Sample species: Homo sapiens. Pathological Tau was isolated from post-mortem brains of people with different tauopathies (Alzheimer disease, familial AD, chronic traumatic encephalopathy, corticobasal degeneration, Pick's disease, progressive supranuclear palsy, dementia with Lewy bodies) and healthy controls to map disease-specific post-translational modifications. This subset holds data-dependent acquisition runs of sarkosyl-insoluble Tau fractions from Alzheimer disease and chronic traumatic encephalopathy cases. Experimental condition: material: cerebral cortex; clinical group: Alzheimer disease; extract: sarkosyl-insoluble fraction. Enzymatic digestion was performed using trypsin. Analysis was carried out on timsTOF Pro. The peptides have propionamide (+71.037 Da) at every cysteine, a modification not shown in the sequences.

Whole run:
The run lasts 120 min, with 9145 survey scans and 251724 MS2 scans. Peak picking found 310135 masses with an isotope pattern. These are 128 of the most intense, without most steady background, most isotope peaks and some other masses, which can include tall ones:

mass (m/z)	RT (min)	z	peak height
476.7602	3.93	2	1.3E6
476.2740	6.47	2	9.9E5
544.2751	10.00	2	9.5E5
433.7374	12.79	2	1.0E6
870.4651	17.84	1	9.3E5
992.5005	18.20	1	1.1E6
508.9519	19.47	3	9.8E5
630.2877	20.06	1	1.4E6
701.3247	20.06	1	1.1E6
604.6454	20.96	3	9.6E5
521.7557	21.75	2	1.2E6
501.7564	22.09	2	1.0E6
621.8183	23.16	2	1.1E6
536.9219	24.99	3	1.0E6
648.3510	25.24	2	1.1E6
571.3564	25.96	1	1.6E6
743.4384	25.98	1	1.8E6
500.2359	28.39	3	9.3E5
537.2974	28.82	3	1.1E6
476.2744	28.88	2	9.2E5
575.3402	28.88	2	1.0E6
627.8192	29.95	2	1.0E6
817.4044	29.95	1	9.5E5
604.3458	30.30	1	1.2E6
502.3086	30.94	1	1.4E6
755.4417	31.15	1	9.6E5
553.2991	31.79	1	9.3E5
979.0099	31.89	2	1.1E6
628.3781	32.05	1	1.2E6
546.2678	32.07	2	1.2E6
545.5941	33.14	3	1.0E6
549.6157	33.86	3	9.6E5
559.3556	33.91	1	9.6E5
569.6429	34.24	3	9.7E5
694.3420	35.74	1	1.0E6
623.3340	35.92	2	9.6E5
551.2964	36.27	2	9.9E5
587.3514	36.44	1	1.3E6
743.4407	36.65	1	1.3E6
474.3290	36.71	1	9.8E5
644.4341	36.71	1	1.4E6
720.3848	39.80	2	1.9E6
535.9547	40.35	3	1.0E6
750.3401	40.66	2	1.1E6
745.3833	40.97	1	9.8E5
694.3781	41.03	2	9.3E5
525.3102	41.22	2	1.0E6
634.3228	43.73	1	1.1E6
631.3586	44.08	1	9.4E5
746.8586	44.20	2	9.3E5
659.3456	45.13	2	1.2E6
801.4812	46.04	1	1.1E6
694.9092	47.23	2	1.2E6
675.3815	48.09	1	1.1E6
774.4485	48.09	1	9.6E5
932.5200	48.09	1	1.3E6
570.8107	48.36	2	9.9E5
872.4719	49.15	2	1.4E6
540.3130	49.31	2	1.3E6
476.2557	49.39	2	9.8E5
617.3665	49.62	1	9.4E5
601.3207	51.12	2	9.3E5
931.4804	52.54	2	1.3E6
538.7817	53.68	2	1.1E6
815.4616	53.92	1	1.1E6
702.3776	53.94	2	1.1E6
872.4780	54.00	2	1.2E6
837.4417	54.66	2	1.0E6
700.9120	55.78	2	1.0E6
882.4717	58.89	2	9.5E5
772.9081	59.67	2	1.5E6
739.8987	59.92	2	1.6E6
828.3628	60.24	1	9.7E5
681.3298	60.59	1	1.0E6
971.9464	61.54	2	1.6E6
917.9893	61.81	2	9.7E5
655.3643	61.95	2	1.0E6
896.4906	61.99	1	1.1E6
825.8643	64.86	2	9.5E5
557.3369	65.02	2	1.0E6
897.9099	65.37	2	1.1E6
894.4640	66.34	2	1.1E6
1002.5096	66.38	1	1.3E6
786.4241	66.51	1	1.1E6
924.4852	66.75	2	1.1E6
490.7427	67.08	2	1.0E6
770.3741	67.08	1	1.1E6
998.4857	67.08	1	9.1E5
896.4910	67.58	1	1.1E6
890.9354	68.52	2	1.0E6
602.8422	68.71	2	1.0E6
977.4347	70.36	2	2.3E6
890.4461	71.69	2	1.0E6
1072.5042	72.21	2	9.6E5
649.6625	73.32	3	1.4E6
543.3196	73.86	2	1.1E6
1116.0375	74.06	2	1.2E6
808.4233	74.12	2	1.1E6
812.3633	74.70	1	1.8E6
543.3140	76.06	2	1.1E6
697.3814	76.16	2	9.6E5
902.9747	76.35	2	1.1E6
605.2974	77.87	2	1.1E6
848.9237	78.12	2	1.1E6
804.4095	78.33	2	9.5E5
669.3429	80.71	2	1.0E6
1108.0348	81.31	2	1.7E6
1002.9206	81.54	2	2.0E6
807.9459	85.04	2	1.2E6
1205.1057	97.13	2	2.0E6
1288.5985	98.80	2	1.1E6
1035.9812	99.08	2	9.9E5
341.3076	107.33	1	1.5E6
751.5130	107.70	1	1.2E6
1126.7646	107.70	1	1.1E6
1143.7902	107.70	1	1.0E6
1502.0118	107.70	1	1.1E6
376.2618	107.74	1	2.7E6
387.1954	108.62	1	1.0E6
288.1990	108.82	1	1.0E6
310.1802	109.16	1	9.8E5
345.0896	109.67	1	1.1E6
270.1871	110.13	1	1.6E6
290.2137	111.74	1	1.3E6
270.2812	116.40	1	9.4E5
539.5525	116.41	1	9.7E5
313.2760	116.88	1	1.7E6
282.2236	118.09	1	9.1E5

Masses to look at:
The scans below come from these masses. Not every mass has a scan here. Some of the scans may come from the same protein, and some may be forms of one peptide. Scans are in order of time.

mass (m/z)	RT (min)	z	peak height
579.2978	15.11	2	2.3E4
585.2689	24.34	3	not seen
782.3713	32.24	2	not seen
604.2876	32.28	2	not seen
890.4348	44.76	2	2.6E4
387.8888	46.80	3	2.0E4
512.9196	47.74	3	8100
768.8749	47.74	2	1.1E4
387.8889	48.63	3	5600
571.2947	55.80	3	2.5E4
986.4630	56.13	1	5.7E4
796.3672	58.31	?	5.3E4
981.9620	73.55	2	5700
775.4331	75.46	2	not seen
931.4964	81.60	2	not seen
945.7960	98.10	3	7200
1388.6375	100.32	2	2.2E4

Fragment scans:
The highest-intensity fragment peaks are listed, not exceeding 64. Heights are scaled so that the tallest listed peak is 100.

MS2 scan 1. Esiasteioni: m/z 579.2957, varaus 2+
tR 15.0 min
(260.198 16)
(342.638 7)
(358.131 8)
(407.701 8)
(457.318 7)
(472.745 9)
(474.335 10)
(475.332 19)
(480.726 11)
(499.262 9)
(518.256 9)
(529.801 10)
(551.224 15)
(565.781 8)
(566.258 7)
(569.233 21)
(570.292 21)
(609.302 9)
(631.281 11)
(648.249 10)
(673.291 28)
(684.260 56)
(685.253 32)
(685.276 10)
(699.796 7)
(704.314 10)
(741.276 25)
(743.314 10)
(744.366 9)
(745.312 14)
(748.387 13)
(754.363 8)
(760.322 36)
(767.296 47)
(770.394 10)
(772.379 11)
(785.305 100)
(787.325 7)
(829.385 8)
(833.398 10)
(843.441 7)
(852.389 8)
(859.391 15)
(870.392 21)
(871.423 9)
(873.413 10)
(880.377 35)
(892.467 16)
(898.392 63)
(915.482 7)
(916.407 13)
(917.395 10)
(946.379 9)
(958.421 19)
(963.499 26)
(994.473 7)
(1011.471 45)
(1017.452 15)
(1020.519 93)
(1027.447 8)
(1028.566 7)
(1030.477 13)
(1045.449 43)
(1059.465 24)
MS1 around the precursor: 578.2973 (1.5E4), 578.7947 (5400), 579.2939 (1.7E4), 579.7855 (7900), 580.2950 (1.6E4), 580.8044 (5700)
Rank 1: HGASSEDTLLK [high, 99%]
Source protein: Ubiquitin carboxyl-terminal hydrolase isozyme L1 (UCHL1, P09936)
Peak labels:
(260.198 16) y2
(342.638 7) b7^2
(358.131 8) none
(407.701 8) none
(457.318 7) none
(472.745 9) none
(474.335 10) y4
(475.332 19) none
(480.726 11) none
(499.262 9) none
(518.256 9) none
(529.801 10) none
(551.224 15) b6-H2O
(565.781 8) none
(566.258 7) none
(569.233 21) b6
(570.292 21) prec-H2O^2
(609.302 9) none
(631.281 11) none
(648.249 10) none
(673.291 28) none
(684.260 56) b7
(685.253 32) none
(685.276 10) none
(699.796 7) none
(704.314 10) none
(741.276 25) none
(743.314 10) none
(744.366 9) none
(745.312 14) none
(748.387 13) none
(754.363 8) none
(760.322 36) none
(767.296 47) b8-H2O
(770.394 10) none
(772.379 11) none
(785.305 100) b8
(787.325 7) none
(829.385 8) none
(833.398 10) none
(843.441 7) none
(852.389 8) none
(859.391 15) none
(870.392 21) a9
(871.423 9) none
(873.413 10) none
(880.377 35) b9-H2O
(892.467 16) y8
(898.392 63) b9
(915.482 7) none
(916.407 13) none
(917.395 10) none
(946.379 9) none
(958.421 19) none
(963.499 26) y9
(994.473 7) none
(1011.471 45) b10
(1017.452 15) none
(1020.519 93) y10
(1027.447 8) none
(1028.566 7) none
(1030.477 13) none
(1045.449 43) none
(1059.465 24) none

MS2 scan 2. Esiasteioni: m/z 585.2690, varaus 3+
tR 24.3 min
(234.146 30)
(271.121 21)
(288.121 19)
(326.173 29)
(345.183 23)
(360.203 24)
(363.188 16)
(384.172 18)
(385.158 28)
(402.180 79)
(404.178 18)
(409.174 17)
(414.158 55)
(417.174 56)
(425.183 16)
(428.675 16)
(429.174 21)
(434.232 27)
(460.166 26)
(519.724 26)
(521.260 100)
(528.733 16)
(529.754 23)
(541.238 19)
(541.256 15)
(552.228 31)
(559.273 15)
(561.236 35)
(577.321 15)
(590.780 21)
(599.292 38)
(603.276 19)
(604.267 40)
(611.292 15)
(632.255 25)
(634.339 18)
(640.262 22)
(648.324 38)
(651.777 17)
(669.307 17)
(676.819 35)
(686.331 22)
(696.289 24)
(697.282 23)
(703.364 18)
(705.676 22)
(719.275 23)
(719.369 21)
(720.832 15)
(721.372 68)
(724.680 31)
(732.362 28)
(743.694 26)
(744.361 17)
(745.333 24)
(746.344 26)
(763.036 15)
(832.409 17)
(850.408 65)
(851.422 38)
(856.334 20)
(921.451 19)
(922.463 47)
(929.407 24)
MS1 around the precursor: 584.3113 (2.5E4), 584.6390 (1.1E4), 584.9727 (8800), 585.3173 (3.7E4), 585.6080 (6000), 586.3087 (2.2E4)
Rank 1: TYHMYHAESISAESK [high, 99%]
Source protein: SLIT-ROBO Rho GTPase-activating protein 3 (SRGAP3, O43295) (or a close relative)
Peak labels:
(234.146 30) y2
(271.121 21) none
(288.121 19) int AES
(326.173 29) none
(345.183 23) y3-H2O
(360.203 24) none
(363.188 16) y3
(384.172 18) b3-H2O
(385.158 28) none
(402.180 79) b3
(404.178 18) none
(409.174 17) none
(414.158 55) none
(417.174 56) b6^2
(425.183 16) none
(428.675 16) none
(429.174 21) none
(434.232 27) y4
(460.166 26) none
(519.724 26) none
(521.260 100) y5
(528.733 16) none
(529.754 23) y10^2
(541.238 19) none
(541.256 15) none
(552.228 31) none
(559.273 15) none
(561.236 35) none
(577.321 15) none
(590.780 21) none
(599.292 38) none
(603.276 19) none
(604.267 40) none
(611.292 15) y11^2
(632.255 25) none
(634.339 18) y6
(640.262 22) none
(648.324 38) none
(651.777 17) b11-H2O^2
(669.307 17) none
(676.819 35) y12^2
(686.331 22) none
(696.289 24) b5
(697.282 23) none
(703.364 18) y7-H2O
(705.676 22) none
(719.275 23) none
(719.369 21) none
(720.832 15) none
(721.372 68) y7
(724.680 31) none
(732.362 28) none
(743.694 26) none
(744.361 17) none
(745.333 24) y13^2
(746.344 26) none
(763.036 15) none
(832.409 17) y8-H2O
(850.408 65) y8
(851.422 38) none
(856.334 20) none
(921.451 19) y9
(922.463 47) none
(929.407 24) none

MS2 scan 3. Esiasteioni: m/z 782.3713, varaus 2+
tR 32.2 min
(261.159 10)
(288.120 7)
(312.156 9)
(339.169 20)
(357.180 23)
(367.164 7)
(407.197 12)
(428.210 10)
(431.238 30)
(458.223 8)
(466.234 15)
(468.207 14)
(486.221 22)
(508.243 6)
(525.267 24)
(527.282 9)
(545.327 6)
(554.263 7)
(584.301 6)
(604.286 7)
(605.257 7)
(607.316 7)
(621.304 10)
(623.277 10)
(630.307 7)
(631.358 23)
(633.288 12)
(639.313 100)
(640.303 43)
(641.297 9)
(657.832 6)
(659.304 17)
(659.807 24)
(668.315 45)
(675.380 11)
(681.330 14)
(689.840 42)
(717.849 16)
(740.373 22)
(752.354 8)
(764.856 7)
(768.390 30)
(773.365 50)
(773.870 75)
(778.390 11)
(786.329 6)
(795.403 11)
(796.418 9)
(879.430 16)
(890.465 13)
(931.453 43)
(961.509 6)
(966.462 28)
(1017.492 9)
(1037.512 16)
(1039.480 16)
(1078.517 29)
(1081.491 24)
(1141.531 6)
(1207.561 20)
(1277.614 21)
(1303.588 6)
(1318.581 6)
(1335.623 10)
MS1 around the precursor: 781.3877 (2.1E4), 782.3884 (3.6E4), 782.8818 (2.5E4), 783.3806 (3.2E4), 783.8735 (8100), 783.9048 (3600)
Rank 1: EVQEFYKDTYNK [high, 99%]
Source protein: CD9 antigen (CD9, P21926)
Peak labels:
(261.159 10) y2
(288.120 7) none
(312.156 9) none
(339.169 20) b3-H2O
(357.180 23) b3
(367.164 7) none
(407.197 12) y3-NH3
(428.210 10) none
(431.238 30) none
(458.223 8) a4
(466.234 15) y7^2
(468.207 14) b4-H2O
(486.221 22) b4
(508.243 6) y4-NH3
(525.267 24) y4
(527.282 9) none
(545.327 6) none
(554.263 7) int FYKD
(584.301 6) none
(604.286 7) y9^2
(605.257 7) none
(607.316 7) none
(621.304 10) none
(623.277 10) none
(630.307 7) none
(631.358 23) none
(633.288 12) b5
(639.313 100) none
(640.303 43) none
(641.297 9) none
(657.832 6) none
(659.304 17) y10-H2O^2
(659.807 24) y10-NH3^2
(668.315 45) y10^2
(675.380 11) none
(681.330 14) none
(689.840 42) none
(717.849 16) y11^2
(740.373 22) none
(752.354 8) none
(764.856 7) none
(768.390 30) y6
(773.365 50) prec-H2O^2
(773.870 75) prec-H2O^2 13C
(778.390 11) none
(786.329 6) none
(795.403 11) none
(796.418 9) none
(879.430 16) none
(890.465 13) none
(931.453 43) y7
(961.509 6) none
(966.462 28) none
(1017.492 9) none
(1037.512 16) none
(1039.480 16) b8
(1078.517 29) y8
(1081.491 24) none
(1141.531 6) none
(1207.561 20) y9
(1277.614 21) none
(1303.588 6) b10
(1318.581 6) none
(1335.623 10) y10

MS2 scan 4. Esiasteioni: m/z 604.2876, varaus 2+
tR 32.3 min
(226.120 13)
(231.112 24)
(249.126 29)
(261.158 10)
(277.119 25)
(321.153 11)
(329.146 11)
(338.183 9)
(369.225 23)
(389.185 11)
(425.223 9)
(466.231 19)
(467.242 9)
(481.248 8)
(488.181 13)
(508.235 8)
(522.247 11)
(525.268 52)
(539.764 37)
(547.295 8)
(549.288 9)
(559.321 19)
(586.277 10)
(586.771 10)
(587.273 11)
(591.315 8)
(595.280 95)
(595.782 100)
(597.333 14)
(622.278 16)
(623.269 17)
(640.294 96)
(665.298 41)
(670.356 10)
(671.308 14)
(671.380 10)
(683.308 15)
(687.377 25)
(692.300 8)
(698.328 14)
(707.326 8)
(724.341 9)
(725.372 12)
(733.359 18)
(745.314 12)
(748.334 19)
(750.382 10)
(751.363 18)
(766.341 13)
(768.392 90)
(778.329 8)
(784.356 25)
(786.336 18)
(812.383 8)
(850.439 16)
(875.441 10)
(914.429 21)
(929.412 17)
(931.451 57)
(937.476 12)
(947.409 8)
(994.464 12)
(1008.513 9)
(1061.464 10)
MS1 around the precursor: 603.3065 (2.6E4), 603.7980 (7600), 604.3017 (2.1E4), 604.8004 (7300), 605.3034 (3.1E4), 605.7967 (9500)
Compared with scan 3, this peptide measures about 356.17 Da lighter. Shared peaks include that scan's y2, y4, y6, y7 and y7^2. Moved by the same mass, divided by the ion's charge: scan 3's b5 to 277.119 (b2 here), b8 to 683.308 (b5 here), b10 to 947.409 (b7 here), y11^2 to 539.764 (y8^2 here).
Rank 1: EFYKDTYNK [high, 99%]
Source protein: CD9 antigen (CD9, P21926)
Peak labels:
(226.120 13) none
(231.112 24) none
(249.126 29) a2
(261.158 10) y2
(277.119 25) b2
(321.153 11) none
(329.146 11) none
(338.183 9) none
(369.225 23) none
(389.185 11) none
(425.223 9) none
(466.231 19) y7^2
(467.242 9) none
(481.248 8) none
(488.181 13) none
(508.235 8) y4-NH3
(522.247 11) none
(525.268 52) y4
(539.764 37) y8^2
(547.295 8) none
(549.288 9) none
(559.321 19) none
(586.277 10) none
(586.771 10) none
(587.273 11) none
(591.315 8) none
(595.280 95) prec-H2O^2
(595.782 100) prec-NH3^2
(597.333 14) none
(622.278 16) y5-H2O
(623.269 17) y5-NH3
(640.294 96) y5
(665.298 41) b5-H2O
(670.356 10) none
(671.308 14) none
(671.380 10) none
(683.308 15) b5
(687.377 25) none
(692.300 8) none
(698.328 14) none
(707.326 8) none
(724.341 9) none
(725.372 12) none
(733.359 18) none
(745.314 12) none
(748.334 19) none
(750.382 10) y6-H2O
(751.363 18) y6-NH3
(766.341 13) b6-H2O
(768.392 90) y6
(778.329 8) none
(784.356 25) b6
(786.336 18) none
(812.383 8) none
(850.439 16) none
(875.441 10) none
(914.429 21) y7-NH3
(929.412 17) b7-H2O
(931.451 57) y7
(937.476 12) none
(947.409 8) b7
(994.464 12) none
(1008.513 9) none
(1061.464 10) b8

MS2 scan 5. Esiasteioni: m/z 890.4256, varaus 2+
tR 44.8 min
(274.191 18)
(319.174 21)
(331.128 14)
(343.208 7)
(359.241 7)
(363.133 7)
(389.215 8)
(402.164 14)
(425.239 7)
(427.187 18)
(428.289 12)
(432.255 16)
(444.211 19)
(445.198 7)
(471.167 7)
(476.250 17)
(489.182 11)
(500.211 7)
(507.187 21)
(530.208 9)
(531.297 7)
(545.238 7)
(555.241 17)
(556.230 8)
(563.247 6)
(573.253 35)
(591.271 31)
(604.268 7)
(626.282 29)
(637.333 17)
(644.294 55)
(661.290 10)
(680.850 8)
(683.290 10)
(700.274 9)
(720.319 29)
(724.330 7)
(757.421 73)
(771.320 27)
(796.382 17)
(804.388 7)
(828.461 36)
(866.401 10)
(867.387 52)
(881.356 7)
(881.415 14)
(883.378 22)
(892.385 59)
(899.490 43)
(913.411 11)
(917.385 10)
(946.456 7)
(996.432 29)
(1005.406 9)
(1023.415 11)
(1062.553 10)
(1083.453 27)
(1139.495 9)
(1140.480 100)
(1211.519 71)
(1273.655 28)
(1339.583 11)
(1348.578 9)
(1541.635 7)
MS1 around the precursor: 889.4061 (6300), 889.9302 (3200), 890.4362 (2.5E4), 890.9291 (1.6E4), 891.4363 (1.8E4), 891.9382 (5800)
Rank 1: TSCGSPNYAAPEVISGR [high, 99%]
Source protein: 5'-AMP-activated protein kinase catalytic subunit alpha-1 (PRKAA1, Q13131) (or a close relative)
Peak labels:
(274.191 18) none
(319.174 21) y3
(331.128 14) none
(343.208 7) none
(359.241 7) none
(363.133 7) b3
(389.215 8) none
(402.164 14) none
(425.239 7) none
(427.187 18) none
(428.289 12) none
(432.255 16) y4
(444.211 19) none
(445.198 7) none
(471.167 7) none
(476.250 17) none
(489.182 11) b5-H2O
(500.211 7) none
(507.187 21) b5
(530.208 9) none
(531.297 7) none
(545.238 7) none
(555.241 17) none
(556.230 8) none
(563.247 6) none
(573.253 35) none
(591.271 31) none
(604.268 7) none
(626.282 29) none
(637.333 17) y12^2
(644.294 55) none
(661.290 10) none
(680.850 8) y13^2
(683.290 10) none
(700.274 9) b7-H2O
(720.319 29) none
(724.330 7) none
(757.421 73) y7
(771.320 27) none
(796.382 17) y15^2
(804.388 7) none
(828.461 36) y8
(866.401 10) none
(867.387 52) none
(881.356 7) b8
(881.415 14) prec-H2O^2
(883.378 22) none
(892.385 59) none
(899.490 43) y9
(913.411 11) none
(917.385 10) none
(946.456 7) none
(996.432 29) none
(1005.406 9) b10-H2O
(1023.415 11) b10
(1062.553 10) y10
(1083.453 27) none
(1139.495 9) none
(1140.480 100) none
(1211.519 71) none
(1273.655 28) y12
(1339.583 11) none
(1348.578 9) b13
(1541.635 7) none

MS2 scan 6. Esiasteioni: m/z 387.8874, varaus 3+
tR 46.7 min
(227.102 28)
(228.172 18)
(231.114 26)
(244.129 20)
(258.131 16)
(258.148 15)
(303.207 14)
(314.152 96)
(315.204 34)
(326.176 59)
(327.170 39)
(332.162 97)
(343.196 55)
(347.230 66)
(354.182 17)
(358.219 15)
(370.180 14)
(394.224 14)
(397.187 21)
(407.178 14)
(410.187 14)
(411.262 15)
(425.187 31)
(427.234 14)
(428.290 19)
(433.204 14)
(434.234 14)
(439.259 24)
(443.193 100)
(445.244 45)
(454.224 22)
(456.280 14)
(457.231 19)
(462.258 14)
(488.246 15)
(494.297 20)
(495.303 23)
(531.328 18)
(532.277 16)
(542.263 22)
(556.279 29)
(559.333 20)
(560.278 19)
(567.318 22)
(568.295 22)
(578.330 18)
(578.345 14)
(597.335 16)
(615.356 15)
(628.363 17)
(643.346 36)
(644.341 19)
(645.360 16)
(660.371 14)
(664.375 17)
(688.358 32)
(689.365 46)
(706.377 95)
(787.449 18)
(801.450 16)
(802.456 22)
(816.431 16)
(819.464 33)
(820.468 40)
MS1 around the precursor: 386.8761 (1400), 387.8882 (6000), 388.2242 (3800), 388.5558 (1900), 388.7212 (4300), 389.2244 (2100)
Rank 1: KDVLE[Dehydrated]TFTVK [low, 50%]; else KDVLET[Dehydrated]FTVK [low, 40%]
Source protein: CD9 antigen (CD9, P21926)
Peak labels for the first candidate:
(227.102 28) b2-NH3
(228.172 18) y2-H2O
(231.114 26) none
(244.129 20) b2
(258.131 16) none
(258.148 15) none
(303.207 14) none
(314.152 96) none
(315.204 34) a3
(326.176 59) b3-NH3
(327.170 39) none
(332.162 97) none
(343.196 55) b3
(347.230 66) y3
(354.182 17) none
(358.219 15) none
(370.180 14) none
(394.224 14) none
(397.187 21) none
(407.178 14) none
(410.187 14) none
(411.262 15) none
(425.187 31) none
(427.234 14) none
(428.290 19) a4
(433.204 14) none
(434.234 14) none
(439.259 24) b4-NH3
(443.193 100) none
(445.244 45) none
(454.224 22) none
(456.280 14) b4
(457.231 19) none
(462.258 14) none
(488.246 15) none
(494.297 20) y4
(495.303 23) none
(531.328 18) none
(532.277 16) none
(542.263 22) none
(556.279 29) none
(559.333 20) none
(560.278 19) none
(567.318 22) b5
(568.295 22) none
(578.330 18) none
(578.345 14) none
(597.335 16) none
(615.356 15) none
(628.363 17) none
(643.346 36) none
(644.341 19) none
(645.360 16) none
(660.371 14) none
(664.375 17) none
(688.358 32) y6-H2O
(689.365 46) none
(706.377 95) y6
(787.449 18) none
(801.450 16) y7-H2O
(802.456 22) none
(816.431 16) none
(819.464 33) y7
(820.468 40) none

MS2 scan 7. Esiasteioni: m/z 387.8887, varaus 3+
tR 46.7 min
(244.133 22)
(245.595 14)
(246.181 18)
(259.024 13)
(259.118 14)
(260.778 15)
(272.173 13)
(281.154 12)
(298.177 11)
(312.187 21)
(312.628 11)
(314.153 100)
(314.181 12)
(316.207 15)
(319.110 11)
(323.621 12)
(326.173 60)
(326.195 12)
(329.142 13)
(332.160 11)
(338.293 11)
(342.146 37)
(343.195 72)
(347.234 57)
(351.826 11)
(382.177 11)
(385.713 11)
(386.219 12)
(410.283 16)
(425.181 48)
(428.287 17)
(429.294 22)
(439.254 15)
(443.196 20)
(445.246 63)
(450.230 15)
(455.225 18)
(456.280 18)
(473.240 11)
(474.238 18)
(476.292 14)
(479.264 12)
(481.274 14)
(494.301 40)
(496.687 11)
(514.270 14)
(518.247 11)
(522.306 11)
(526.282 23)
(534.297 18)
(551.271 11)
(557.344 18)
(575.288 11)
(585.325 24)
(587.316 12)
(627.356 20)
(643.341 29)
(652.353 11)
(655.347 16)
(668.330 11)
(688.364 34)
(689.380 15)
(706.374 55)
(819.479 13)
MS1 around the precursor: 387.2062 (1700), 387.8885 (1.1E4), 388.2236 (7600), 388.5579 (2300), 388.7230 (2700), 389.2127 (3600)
Rank 1: KDVLET[Dehydrated]FTVK [medium, 80%]; else KDVLE[Dehydrated]TFTVK [very low, 5%]
Source protein: CD9 antigen (CD9, P21926)
Peak labels for the first candidate:
(244.133 22) b2
(245.595 14) none
(246.181 18) y2
(259.024 13) none
(259.118 14) none
(260.778 15) none
(272.173 13) none
(281.154 12) none
(298.177 11) none
(312.187 21) none
(312.628 11) none
(314.153 100) none
(314.181 12) none
(316.207 15) none
(319.110 11) none
(323.621 12) none
(326.173 60) b3-NH3
(326.195 12) none
(329.142 13) none
(332.160 11) int T[Dehydrated]FT
(338.293 11) none
(342.146 37) none
(343.195 72) b3
(347.234 57) y3
(351.826 11) none
(382.177 11) none
(385.713 11) none
(386.219 12) none
(410.283 16) none
(425.181 48) none
(428.287 17) a4
(429.294 22) none
(439.254 15) b4-NH3
(443.196 20) none
(445.246 63) none
(450.230 15) b8-NH3^2
(455.225 18) none
(456.280 18) b4
(473.240 11) int LET[Dehydrated]F
(474.238 18) none
(476.292 14) y4-H2O
(479.264 12) none
(481.274 14) none
(494.301 40) y4
(496.687 11) none
(514.270 14) none
(518.247 11) none
(522.306 11) none
(526.282 23) none
(534.297 18) none
(551.271 11) none
(557.344 18) none
(575.288 11) none
(585.325 24) b5
(587.316 12) none
(627.356 20) none
(643.341 29) none
(652.353 11) none
(655.347 16) none
(668.330 11) none
(688.364 34) y6-H2O
(689.380 15) none
(706.374 55) y6
(819.479 13) none

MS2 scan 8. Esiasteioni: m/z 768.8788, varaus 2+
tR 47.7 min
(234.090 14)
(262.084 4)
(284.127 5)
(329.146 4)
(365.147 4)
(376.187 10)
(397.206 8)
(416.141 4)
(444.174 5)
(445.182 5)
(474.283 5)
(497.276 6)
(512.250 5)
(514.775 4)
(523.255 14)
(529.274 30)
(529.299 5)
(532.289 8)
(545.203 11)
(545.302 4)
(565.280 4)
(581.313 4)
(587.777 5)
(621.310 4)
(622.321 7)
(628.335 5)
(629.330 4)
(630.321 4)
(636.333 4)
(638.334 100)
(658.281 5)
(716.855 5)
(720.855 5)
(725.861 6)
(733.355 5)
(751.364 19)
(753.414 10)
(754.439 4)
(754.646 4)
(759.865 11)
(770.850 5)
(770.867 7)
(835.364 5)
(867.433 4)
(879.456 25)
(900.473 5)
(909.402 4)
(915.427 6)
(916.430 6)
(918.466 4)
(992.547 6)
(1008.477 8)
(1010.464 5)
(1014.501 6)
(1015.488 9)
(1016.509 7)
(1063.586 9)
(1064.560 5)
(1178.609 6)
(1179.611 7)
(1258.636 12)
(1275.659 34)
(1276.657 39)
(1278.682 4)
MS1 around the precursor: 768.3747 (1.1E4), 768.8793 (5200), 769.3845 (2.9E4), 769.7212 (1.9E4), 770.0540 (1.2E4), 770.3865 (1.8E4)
Rank 1: SCPDAIKEVFDNK [high, 99%]
Source protein: CD9 antigen (CD9, P21926)
Peak labels:
(234.090 14) a2
(262.084 4) b2
(284.127 5) none
(329.146 4) none
(365.147 4) none
(376.187 10) y3
(397.206 8) int PDAI
(416.141 4) none
(444.174 5) none
(445.182 5) none
(474.283 5) none
(497.276 6) none
(512.250 5) none
(514.775 4) none
(523.255 14) y4
(529.274 30) none
(529.299 5) none
(532.289 8) y9^2
(545.203 11) b5
(545.302 4) none
(565.280 4) none
(581.313 4) none
(587.777 5) none
(621.310 4) none
(622.321 7) y5
(628.335 5) none
(629.330 4) y11-H2O^2
(630.321 4) none
(636.333 4) none
(638.334 100) y11^2
(658.281 5) b6
(716.855 5) y12-NH3^2
(720.855 5) none
(725.861 6) none
(733.355 5) y6-H2O
(751.364 19) y6
(753.414 10) none
(754.439 4) none
(754.646 4) none
(759.865 11) prec-H2O^2
(770.850 5) none
(770.867 7) none
(835.364 5) none
(867.433 4) none
(879.456 25) y7
(900.473 5) none
(909.402 4) none
(915.427 6) b8
(916.430 6) b8 13C
(918.466 4) none
(992.547 6) y8
(1008.477 8) none
(1010.464 5) none
(1014.501 6) b9
(1015.488 9) none
(1016.509 7) none
(1063.586 9) y9
(1064.560 5) none
(1178.609 6) y10
(1179.611 7) y10 13C
(1258.636 12) y11-NH3
(1275.659 34) y11
(1276.657 39) y11 13C
(1278.682 4) none

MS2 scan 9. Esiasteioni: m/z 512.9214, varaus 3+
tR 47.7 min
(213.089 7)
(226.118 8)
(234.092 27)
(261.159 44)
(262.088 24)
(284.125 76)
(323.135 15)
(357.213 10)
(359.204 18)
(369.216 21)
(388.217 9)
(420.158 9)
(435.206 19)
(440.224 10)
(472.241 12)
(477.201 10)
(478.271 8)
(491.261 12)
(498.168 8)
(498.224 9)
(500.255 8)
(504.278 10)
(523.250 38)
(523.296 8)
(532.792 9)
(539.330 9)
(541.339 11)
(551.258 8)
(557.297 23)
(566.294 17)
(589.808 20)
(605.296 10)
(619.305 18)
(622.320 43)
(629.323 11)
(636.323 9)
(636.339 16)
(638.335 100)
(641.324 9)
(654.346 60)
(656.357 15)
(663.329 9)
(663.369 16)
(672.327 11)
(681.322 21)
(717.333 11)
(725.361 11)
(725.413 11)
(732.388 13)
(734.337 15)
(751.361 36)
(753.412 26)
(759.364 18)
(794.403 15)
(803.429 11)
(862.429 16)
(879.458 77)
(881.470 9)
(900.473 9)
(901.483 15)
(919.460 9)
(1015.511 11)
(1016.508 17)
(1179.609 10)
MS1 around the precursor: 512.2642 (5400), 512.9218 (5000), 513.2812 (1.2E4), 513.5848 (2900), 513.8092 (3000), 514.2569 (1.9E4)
Same neutral mass as scan 8, at another charge and at about the same time. Shared peaks include scan 8's b2, y4, y5, y6, y7 and y11^2.
Rank 1: SCPDAIKEVFDNK [high, 99%]
Source protein: CD9 antigen (CD9, P21926)
Peak labels:
(213.089 7) int PD
(226.118 8) none
(234.092 27) a2
(261.159 44) y2
(262.088 24) b2
(284.125 76) int PDA
(323.135 15) none
(357.213 10) int KEV
(359.204 18) none
(369.216 21) none
(388.217 9) none
(420.158 9) none
(435.206 19) none
(440.224 10) y7^2
(472.241 12) none
(477.201 10) none
(478.271 8) none
(491.261 12) none
(498.168 8) none
(498.224 9) none
(500.255 8) none
(504.278 10) none
(523.250 38) y4
(523.296 8) y9-H2O^2
(532.792 9) none
(539.330 9) none
(541.339 11) none
(551.258 8) none
(557.297 23) none
(566.294 17) none
(589.808 20) y10^2
(605.296 10) y5-NH3
(619.305 18) none
(622.320 43) y5
(629.323 11) y11-H2O^2
(636.323 9) none
(636.339 16) none
(638.335 100) y11^2
(641.324 9) none
(654.346 60) int PDAIKE
(656.357 15) none
(663.329 9) none
(663.369 16) none
(672.327 11) none
(681.322 21) none
(717.333 11) none
(725.361 11) y12^2
(725.413 11) none
(732.388 13) none
(734.337 15) y6-NH3
(751.361 36) y6
(753.412 26) none
(759.364 18) none
(794.403 15) none
(803.429 11) none
(862.429 16) y7-NH3
(879.458 77) y7
(881.470 9) none
(900.473 9) none
(901.483 15) none
(919.460 9) none
(1015.511 11) none
(1016.508 17) none
(1179.609 10) none

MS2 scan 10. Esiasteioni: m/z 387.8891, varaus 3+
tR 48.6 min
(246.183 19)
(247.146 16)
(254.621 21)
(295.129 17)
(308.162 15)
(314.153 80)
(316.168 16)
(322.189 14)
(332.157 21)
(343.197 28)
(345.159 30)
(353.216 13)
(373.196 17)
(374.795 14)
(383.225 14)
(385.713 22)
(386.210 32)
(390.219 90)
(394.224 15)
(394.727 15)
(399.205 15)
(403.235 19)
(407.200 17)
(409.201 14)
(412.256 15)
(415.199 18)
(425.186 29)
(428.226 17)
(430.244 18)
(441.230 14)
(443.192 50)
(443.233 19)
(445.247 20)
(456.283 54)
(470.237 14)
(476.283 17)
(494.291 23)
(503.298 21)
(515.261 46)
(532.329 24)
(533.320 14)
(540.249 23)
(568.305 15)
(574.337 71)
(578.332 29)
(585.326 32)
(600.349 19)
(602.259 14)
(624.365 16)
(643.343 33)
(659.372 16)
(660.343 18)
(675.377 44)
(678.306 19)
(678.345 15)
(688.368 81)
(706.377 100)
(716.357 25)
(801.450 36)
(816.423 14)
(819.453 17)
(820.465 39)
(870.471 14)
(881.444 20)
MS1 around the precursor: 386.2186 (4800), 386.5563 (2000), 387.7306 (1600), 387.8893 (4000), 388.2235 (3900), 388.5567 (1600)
Rank 1: KDVLET[Dehydrated]FTVK [low, 50%]; else KDVLETFT[Dehydrated]VK [very low, 30%]; else other [very low, 20%]
Source protein: CD9 antigen (CD9, P21926), if the peptide is right
Peak labels for the first candidate:
(246.183 19) y2
(247.146 16) none
(254.621 21) none
(295.129 17) none
(308.162 15) none
(314.153 80) none
(316.168 16) none
(322.189 14) none
(332.157 21) none
(343.197 28) b3
(345.159 30) none
(353.216 13) none
(373.196 17) none
(374.795 14) none
(383.225 14) none
(385.713 22) none
(386.210 32) none
(390.219 90) none
(394.224 15) none
(394.727 15) none
(399.205 15) none
(403.235 19) none
(407.200 17) none
(409.201 14) none
(412.256 15) none
(415.199 18) none
(425.186 29) none
(428.226 17) none
(430.244 18) none
(441.230 14) none
(443.192 50) none
(443.233 19) none
(445.247 20) none
(456.283 54) b4
(470.237 14) none
(476.283 17) y4-H2O
(494.291 23) y4
(503.298 21) none
(515.261 46) none
(532.329 24) none
(533.320 14) none
(540.249 23) none
(568.305 15) b5-NH3
(574.337 71) none
(578.332 29) none
(585.326 32) b5
(600.349 19) none
(602.259 14) none
(624.365 16) none
(643.343 33) none
(659.372 16) none
(660.343 18) none
(675.377 44) none
(678.306 19) none
(678.345 15) none
(688.368 81) y6-H2O
(706.377 100) y6
(716.357 25) none
(801.450 36) y7-H2O
(816.423 14) none
(819.453 17) y7
(820.465 39) none
(870.471 14) none
(881.444 20) none

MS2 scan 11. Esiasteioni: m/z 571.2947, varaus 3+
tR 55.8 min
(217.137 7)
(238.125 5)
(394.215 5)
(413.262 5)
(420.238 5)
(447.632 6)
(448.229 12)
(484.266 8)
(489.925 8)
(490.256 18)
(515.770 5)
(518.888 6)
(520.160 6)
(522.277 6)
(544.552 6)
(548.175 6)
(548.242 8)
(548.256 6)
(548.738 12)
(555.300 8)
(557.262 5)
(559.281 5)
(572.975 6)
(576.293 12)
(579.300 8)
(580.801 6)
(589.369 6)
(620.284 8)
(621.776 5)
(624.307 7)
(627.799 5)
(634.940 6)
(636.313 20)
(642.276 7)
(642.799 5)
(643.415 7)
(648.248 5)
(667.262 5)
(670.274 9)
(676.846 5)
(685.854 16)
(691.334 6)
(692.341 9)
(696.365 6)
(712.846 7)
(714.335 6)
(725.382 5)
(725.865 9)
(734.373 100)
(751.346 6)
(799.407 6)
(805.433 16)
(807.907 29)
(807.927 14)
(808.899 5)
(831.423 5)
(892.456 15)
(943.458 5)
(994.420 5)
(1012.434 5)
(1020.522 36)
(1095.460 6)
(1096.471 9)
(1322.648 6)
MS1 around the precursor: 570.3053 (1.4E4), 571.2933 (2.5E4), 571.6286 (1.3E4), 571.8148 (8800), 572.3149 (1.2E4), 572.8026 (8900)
Rank 1: PFPVNHGASSEDTLLK [high, 99%]
Source protein: Ubiquitin carboxyl-terminal hydrolase isozyme L1 (UCHL1, P09936)
Peak labels:
(217.137 7) a2
(238.125 5) none
(394.215 5) y7-H2O^2
(413.262 5) none
(420.238 5) none
(447.632 6) none
(448.229 12) int PVNH
(484.266 8) none
(489.925 8) none
(490.256 18) none
(515.770 5) none
(518.888 6) none
(520.160 6) none
(522.277 6) none
(544.552 6) none
(548.175 6) none
(548.242 8) none
(548.256 6) none
(548.738 12) none
(555.300 8) b5
(557.262 5) none
(559.281 5) none
(572.975 6) none
(576.293 12) int PVNHGA
(579.300 8) y11^2
(580.801 6) none
(589.369 6) none
(620.284 8) none
(621.776 5) none
(624.307 7) none
(627.799 5) y12-NH3^2
(634.940 6) none
(636.313 20) y12^2
(642.276 7) none
(642.799 5) none
(643.415 7) none
(648.248 5) none
(667.262 5) none
(670.274 9) none
(676.846 5) y13-H2O^2
(685.854 16) y13^2
(691.334 6) none
(692.341 9) b6
(696.365 6) none
(712.846 7) none
(714.335 6) none
(725.382 5) y14-H2O^2
(725.865 9) y14-NH3^2
(734.373 100) y14^2
(751.346 6) none
(799.407 6) y15-NH3^2
(805.433 16) y7
(807.907 29) y15^2
(807.927 14) none
(808.899 5) none
(831.423 5) none
(892.456 15) y8
(943.458 5) none
(994.420 5) none
(1012.434 5) none
(1020.522 36) y10
(1095.460 6) none
(1096.471 9) none
(1322.648 6) none

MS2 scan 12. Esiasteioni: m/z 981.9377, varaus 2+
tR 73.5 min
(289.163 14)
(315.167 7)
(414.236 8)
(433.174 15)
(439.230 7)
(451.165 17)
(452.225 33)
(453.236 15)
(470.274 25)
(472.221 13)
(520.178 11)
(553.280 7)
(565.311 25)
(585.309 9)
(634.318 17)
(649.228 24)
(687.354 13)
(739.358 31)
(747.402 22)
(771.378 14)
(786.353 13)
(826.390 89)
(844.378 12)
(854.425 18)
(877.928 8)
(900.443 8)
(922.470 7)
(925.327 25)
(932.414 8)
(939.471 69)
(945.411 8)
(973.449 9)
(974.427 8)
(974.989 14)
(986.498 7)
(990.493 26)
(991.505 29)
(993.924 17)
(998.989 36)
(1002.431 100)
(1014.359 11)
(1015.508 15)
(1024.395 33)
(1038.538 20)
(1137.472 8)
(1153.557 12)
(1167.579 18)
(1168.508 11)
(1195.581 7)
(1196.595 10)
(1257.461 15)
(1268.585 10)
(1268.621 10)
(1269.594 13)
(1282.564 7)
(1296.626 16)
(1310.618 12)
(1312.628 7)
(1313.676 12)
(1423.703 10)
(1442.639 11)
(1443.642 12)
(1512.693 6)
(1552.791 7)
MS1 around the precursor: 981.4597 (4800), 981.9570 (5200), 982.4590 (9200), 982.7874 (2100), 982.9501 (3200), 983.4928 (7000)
Rank 1: FECSEEEVLSCLYNR [high, 99%]
Source protein: 5'-AMP-activated protein kinase catalytic subunit alpha-1 (PRKAA1, Q13131)
Peak labels:
(289.163 14) y2
(315.167 7) none
(414.236 8) none
(433.174 15) none
(439.230 7) none
(451.165 17) b3
(452.225 33) y3
(453.236 15) none
(470.274 25) none
(472.221 13) none
(520.178 11) none
(553.280 7) none
(565.311 25) y4
(585.309 9) none
(634.318 17) none
(649.228 24) b5-H2O
(687.354 13) none
(739.358 31) y5
(747.402 22) none
(771.378 14) none
(786.353 13) none
(826.390 89) y6
(844.378 12) none
(854.425 18) none
(877.928 8) none
(900.443 8) none
(922.470 7) none
(925.327 25) b7
(932.414 8) none
(939.471 69) y7
(945.411 8) none
(973.449 9) none
(974.427 8) none
(974.989 14) none
(986.498 7) none
(990.493 26) none
(991.505 29) none
(993.924 17) none
(998.989 36) none
(1002.431 100) none
(1014.359 11) none
(1015.508 15) none
(1024.395 33) b8
(1038.538 20) y8
(1137.472 8) b9
(1153.557 12) none
(1167.579 18) y9
(1168.508 11) none
(1195.581 7) none
(1196.595 10) none
(1257.461 15) none
(1268.585 10) none
(1268.621 10) none
(1269.594 13) none
(1282.564 7) none
(1296.626 16) y10
(1310.618 12) none
(1312.628 7) none
(1313.676 12) none
(1423.703 10) none
(1442.639 11) none
(1443.642 12) none
(1512.693 6) y12
(1552.791 7) none

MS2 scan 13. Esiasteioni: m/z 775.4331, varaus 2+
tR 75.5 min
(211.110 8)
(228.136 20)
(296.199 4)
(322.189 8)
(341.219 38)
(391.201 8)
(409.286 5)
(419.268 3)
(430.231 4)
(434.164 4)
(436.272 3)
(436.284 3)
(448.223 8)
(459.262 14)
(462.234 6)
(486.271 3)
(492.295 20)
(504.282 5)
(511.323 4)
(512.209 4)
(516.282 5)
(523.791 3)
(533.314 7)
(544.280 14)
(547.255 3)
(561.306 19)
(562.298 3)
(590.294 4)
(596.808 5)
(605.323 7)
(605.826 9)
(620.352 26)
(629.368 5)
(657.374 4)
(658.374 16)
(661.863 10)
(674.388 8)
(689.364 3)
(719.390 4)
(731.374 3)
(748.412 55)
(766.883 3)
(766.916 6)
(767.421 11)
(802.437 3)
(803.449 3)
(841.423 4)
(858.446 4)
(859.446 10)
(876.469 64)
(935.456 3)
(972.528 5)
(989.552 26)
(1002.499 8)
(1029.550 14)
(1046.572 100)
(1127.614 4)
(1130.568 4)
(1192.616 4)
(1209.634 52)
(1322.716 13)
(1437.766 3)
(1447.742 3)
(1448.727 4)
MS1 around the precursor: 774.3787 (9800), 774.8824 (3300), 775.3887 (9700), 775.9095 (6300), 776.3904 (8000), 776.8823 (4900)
Rank 1: INLYGLQQQGIFR [high, 99%]
Source protein: SLIT-ROBO Rho GTPase-activating protein 3 (SRGAP3, O43295)
Peak labels:
(211.110 8) b2-NH3
(228.136 20) b2
(296.199 4) none
(322.189 8) y2
(341.219 38) b3
(391.201 8) int NLY
(409.286 5) none
(419.268 3) none
(430.231 4) y7-NH3^2
(434.164 4) none
(436.272 3) none
(436.284 3) none
(448.223 8) int NLYG
(459.262 14) none
(462.234 6) int YGLQ
(486.271 3) b4-H2O
(492.295 20) y4
(504.282 5) b4
(511.323 4) none
(512.209 4) none
(516.282 5) none
(523.791 3) y9^2
(533.314 7) none
(544.280 14) b5-NH3
(547.255 3) none
(561.306 19) b5
(562.298 3) none
(590.294 4) none
(596.808 5) y10-NH3^2
(605.323 7) y10^2
(605.826 9) y10^2 13C
(620.352 26) y5
(629.368 5) none
(657.374 4) none
(658.374 16) none
(661.863 10) y11^2
(674.388 8) b6
(689.364 3) none
(719.390 4) none
(731.374 3) y6-NH3
(748.412 55) y6
(766.883 3) none
(766.916 6) prec-NH3^2
(767.421 11) prec-NH3^2 13C
(802.437 3) b7
(803.449 3) none
(841.423 4) none
(858.446 4) none
(859.446 10) y7-NH3
(876.469 64) y7
(935.456 3) none
(972.528 5) y8-NH3
(989.552 26) y8
(1002.499 8) none
(1029.550 14) y9-NH3
(1046.572 100) y9
(1127.614 4) none
(1130.568 4) none
(1192.616 4) y10-NH3
(1209.634 52) y10
(1322.716 13) y11
(1437.766 3) none
(1447.742 3) none
(1448.727 4) none

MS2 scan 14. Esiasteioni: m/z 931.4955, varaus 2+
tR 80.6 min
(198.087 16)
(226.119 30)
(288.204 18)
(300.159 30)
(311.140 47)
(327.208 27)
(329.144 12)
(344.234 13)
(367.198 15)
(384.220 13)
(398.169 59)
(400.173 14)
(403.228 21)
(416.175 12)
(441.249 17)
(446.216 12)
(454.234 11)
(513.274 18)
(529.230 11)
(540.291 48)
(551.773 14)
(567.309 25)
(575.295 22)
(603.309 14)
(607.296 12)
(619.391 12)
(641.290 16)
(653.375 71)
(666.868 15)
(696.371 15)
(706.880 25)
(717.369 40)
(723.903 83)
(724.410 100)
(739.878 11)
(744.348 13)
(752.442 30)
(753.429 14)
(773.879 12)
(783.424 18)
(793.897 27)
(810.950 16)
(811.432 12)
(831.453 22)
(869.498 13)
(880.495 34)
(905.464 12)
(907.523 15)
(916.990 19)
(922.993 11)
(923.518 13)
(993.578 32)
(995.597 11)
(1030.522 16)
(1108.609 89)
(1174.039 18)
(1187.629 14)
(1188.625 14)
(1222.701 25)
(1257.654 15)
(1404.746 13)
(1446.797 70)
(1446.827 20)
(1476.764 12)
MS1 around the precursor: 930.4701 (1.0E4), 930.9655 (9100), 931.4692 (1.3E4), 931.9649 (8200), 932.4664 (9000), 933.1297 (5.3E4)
Rank 1: [Acetyl]-AQSSPQLDIQVLHDLR [high, 99%]
Source protein: TGF-beta-activated kinase 1 and MAP3K7-binding protein 3 (TAB3, Q8N5C8)
Peak labels:
(198.087 16) none
(226.119 30) int PQ
(288.204 18) y2
(300.159 30) none
(311.140 47) b3-H2O
(327.208 27) none
(329.144 12) b3
(344.234 13) none
(367.198 15) none
(384.220 13) none
(398.169 59) b4-H2O
(400.173 14) none
(403.228 21) y3
(416.175 12) b4
(441.249 17) none
(446.216 12) none
(454.234 11) none
(513.274 18) none
(529.230 11) none
(540.291 48) y4
(551.773 14) none
(567.309 25) int PQLDI
(575.295 22) none
(603.309 14) none
(607.296 12) none
(619.391 12) none
(641.290 16) b6
(653.375 71) y5
(666.868 15) y11-NH3^2
(696.371 15) none
(706.880 25) none
(717.369 40) none
(723.903 83) y12^2
(724.410 100) y12^2 13C
(739.878 11) none
(744.348 13) none
(752.442 30) y6
(753.429 14) none
(773.879 12) none
(783.424 18) none
(793.897 27) none
(810.950 16) y14^2
(811.432 12) none
(831.453 22) none
(869.498 13) none
(880.495 34) y7
(905.464 12) none
(907.523 15) none
(916.990 19) none
(922.993 11) prec-NH3^2
(923.518 13) none
(993.578 32) y8
(995.597 11) none
(1030.522 16) none
(1108.609 89) y9
(1174.039 18) none
(1187.629 14) none
(1188.625 14) none
(1222.701 25) none
(1257.654 15) none
(1404.746 13) none
(1446.797 70) y12
(1446.827 20) none
(1476.764 12) none

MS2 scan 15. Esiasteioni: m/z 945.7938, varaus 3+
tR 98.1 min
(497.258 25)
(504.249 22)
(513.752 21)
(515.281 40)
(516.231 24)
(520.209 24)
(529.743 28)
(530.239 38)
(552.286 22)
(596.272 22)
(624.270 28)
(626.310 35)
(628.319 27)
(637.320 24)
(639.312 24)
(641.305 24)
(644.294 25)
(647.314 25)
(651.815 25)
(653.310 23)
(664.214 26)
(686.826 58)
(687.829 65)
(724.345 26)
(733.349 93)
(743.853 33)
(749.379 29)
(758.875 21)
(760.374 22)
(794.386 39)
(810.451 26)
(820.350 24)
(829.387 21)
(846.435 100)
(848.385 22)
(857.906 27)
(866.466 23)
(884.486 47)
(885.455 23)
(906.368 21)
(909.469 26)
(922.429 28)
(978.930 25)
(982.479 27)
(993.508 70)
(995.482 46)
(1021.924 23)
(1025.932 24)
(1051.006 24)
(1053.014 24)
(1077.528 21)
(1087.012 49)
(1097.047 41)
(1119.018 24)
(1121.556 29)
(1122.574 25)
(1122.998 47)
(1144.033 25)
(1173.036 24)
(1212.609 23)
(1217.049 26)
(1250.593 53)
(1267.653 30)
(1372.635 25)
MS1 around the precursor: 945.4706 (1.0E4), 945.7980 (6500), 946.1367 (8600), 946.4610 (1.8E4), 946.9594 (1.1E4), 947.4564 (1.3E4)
Rank 1: AIHYALNCCGLAGGVEQFISDICPK [fairly high, 90%]
Source protein: CD9 antigen (CD9, P21926)
Peak labels:
(497.258 25) y8^2
(504.249 22) none
(513.752 21) none
(515.281 40) none
(516.231 24) none
(520.209 24) none
(529.743 28) none
(530.239 38) none
(552.286 22) y9-H2O^2
(596.272 22) none
(624.270 28) none
(626.310 35) none
(628.319 27) y5-H2O
(637.320 24) none
(639.312 24) none
(641.305 24) none
(644.294 25) none
(647.314 25) none
(651.815 25) none
(653.310 23) none
(664.214 26) none
(686.826 58) b12^2
(687.829 65) none
(724.345 26) none
(733.349 93) y6
(743.853 33) b14^2
(749.379 29) none
(758.875 21) y14-H2O^2
(760.374 22) none
(794.386 39) none
(810.451 26) none
(820.350 24) none
(829.387 21) none
(846.435 100) y7
(848.385 22) none
(857.906 27) b16^2
(866.466 23) none
(884.486 47) none
(885.455 23) none
(906.368 21) none
(909.469 26) none
(922.429 28) none
(978.930 25) none
(982.479 27) none
(993.508 70) y8
(995.482 46) b18^2
(1021.924 23) none
(1025.932 24) none
(1051.006 24) none
(1053.014 24) none
(1077.528 21) none
(1087.012 49) b20-NH3^2
(1097.047 41) none
(1119.018 24) none
(1121.556 29) y9
(1122.574 25) none
(1122.998 47) none
(1144.033 25) b21-H2O^2
(1173.036 24) none
(1212.609 23) none
(1217.049 26) none
(1250.593 53) y10
(1267.653 30) none
(1372.635 25) b12

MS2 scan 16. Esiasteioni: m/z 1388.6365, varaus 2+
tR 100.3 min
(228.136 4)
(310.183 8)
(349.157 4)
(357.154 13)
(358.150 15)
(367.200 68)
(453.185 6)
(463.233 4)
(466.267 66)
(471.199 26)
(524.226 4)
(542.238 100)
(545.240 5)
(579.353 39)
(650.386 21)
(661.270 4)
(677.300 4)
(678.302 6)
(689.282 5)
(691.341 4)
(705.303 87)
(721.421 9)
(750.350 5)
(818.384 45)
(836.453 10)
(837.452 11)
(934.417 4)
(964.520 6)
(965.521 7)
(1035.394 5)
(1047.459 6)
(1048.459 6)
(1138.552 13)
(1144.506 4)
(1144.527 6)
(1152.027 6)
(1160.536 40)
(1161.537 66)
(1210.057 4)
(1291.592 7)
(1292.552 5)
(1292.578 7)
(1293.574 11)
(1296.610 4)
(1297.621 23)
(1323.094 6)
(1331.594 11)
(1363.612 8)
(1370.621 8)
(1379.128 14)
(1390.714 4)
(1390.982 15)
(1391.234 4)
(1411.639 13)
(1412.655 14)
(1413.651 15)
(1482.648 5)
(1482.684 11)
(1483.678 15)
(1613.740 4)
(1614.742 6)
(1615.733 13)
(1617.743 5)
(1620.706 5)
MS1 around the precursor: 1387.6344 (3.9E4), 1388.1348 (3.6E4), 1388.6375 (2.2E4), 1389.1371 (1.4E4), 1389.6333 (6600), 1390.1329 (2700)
Rank 1: PYQCEECGRAFNDNANLIRHQR [very low, 35%]; else other [medium, 65%]
Peak labels:
(228.136 4) none
(310.183 8) none
(349.157 4) none
(357.154 13) none
(358.150 15) none
(367.200 68) none
(453.185 6) none
(463.233 4) none
(466.267 66) none
(471.199 26) none
(524.226 4) none
(542.238 100) none
(545.240 5) none
(579.353 39) none
(650.386 21) none
(661.270 4) none
(677.300 4) none
(678.302 6) none
(689.282 5) none
(691.341 4) none
(705.303 87) none
(721.421 9) none
(750.350 5) none
(818.384 45) none
(836.453 10) none
(837.452 11) none
(934.417 4) none
(964.520 6) none
(965.521 7) none
(1035.394 5) none
(1047.459 6) none
(1048.459 6) none
(1138.552 13) none
(1144.506 4) none
(1144.527 6) none
(1152.027 6) none
(1160.536 40) b19-NH3^2
(1161.537 66) none
(1210.057 4) none
(1291.592 7) none
(1292.552 5) none
(1292.578 7) b21-H2O^2
(1293.574 11) none
(1296.610 4) none
(1297.621 23) none
(1323.094 6) none
(1331.594 11) y21-NH3^2
(1363.612 8) none
(1370.621 8) none
(1379.128 14) none
(1390.714 4) none
(1390.982 15) none
(1391.234 4) none
(1411.639 13) none
(1412.655 14) none
(1413.651 15) none
(1482.648 5) none
(1482.684 11) none
(1483.678 15) none
(1613.740 4) none
(1614.742 6) none
(1615.733 13) none
(1617.743 5) none
(1620.706 5) none

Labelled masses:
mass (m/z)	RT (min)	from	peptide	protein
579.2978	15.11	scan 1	HGASSEDTLLK	UCHL1
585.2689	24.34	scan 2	TYHMYHAESISAESK	SRGAP3 (or a close relative)
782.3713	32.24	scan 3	EVQEFYKDTYNK	CD9
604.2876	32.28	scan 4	EFYKDTYNK	CD9
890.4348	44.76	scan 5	TSCGSPNYAAPEVISGR	PRKAA1 (or a close relative)
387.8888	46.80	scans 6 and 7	KDVLET[Dehydrated]FTVK (site uncertain)	CD9
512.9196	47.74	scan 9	SCPDAIKEVFDNK	CD9
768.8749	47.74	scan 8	SCPDAIKEVFDNK	CD9
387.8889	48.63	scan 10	KDVLET[Dehydrated]FTVK (uncertain)	CD9, if the peptide is right
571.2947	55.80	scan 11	PFPVNHGASSEDTLLK	UCHL1
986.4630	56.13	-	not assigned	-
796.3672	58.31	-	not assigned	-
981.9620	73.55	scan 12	FECSEEEVLSCLYNR	PRKAA1
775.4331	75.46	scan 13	INLYGLQQQGIFR	SRGAP3
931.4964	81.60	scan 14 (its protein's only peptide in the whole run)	[Acetyl]-AQSSPQLDIQVLHDLR	TAB3 (rests on one peptide)
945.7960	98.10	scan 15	AIHYALNCCGLAGGVEQFISDICPK	CD9
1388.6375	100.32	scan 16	PYQCEECGRAFNDNANLIRHQR (only a guess)	-

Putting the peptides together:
- Scans 1 and 11: 2 peptides of Ubiquitin carboxyl-terminal hydrolase isozyme L1 (UCHL1, P09936). These scans cover residues 180-195 of its 223 residues.
- Scans 2 and 13: 2 peptides of SLIT-ROBO Rho GTPase-activating protein 3 (SRGAP3, O43295). These scans cover residues 166-180 and 530-542 of its 1099 residues. 1 of the peptides could also come from a close relative.
- Scans 3, 4, 6, 7, 8, 9 and 15: 5 peptides of CD9 antigen (CD9, P21926). These scans cover residues 120-131 and 145-192 of its 228 residues. Scan 10 may belong here too.
- Scans 5 and 12: 2 peptides of 5'-AMP-activated protein kinase catalytic subunit alpha-1 (PRKAA1, Q13131). These scans cover residues 183-199 and 311-325 of its 559 residues. 1 of the peptides could also come from a close relative.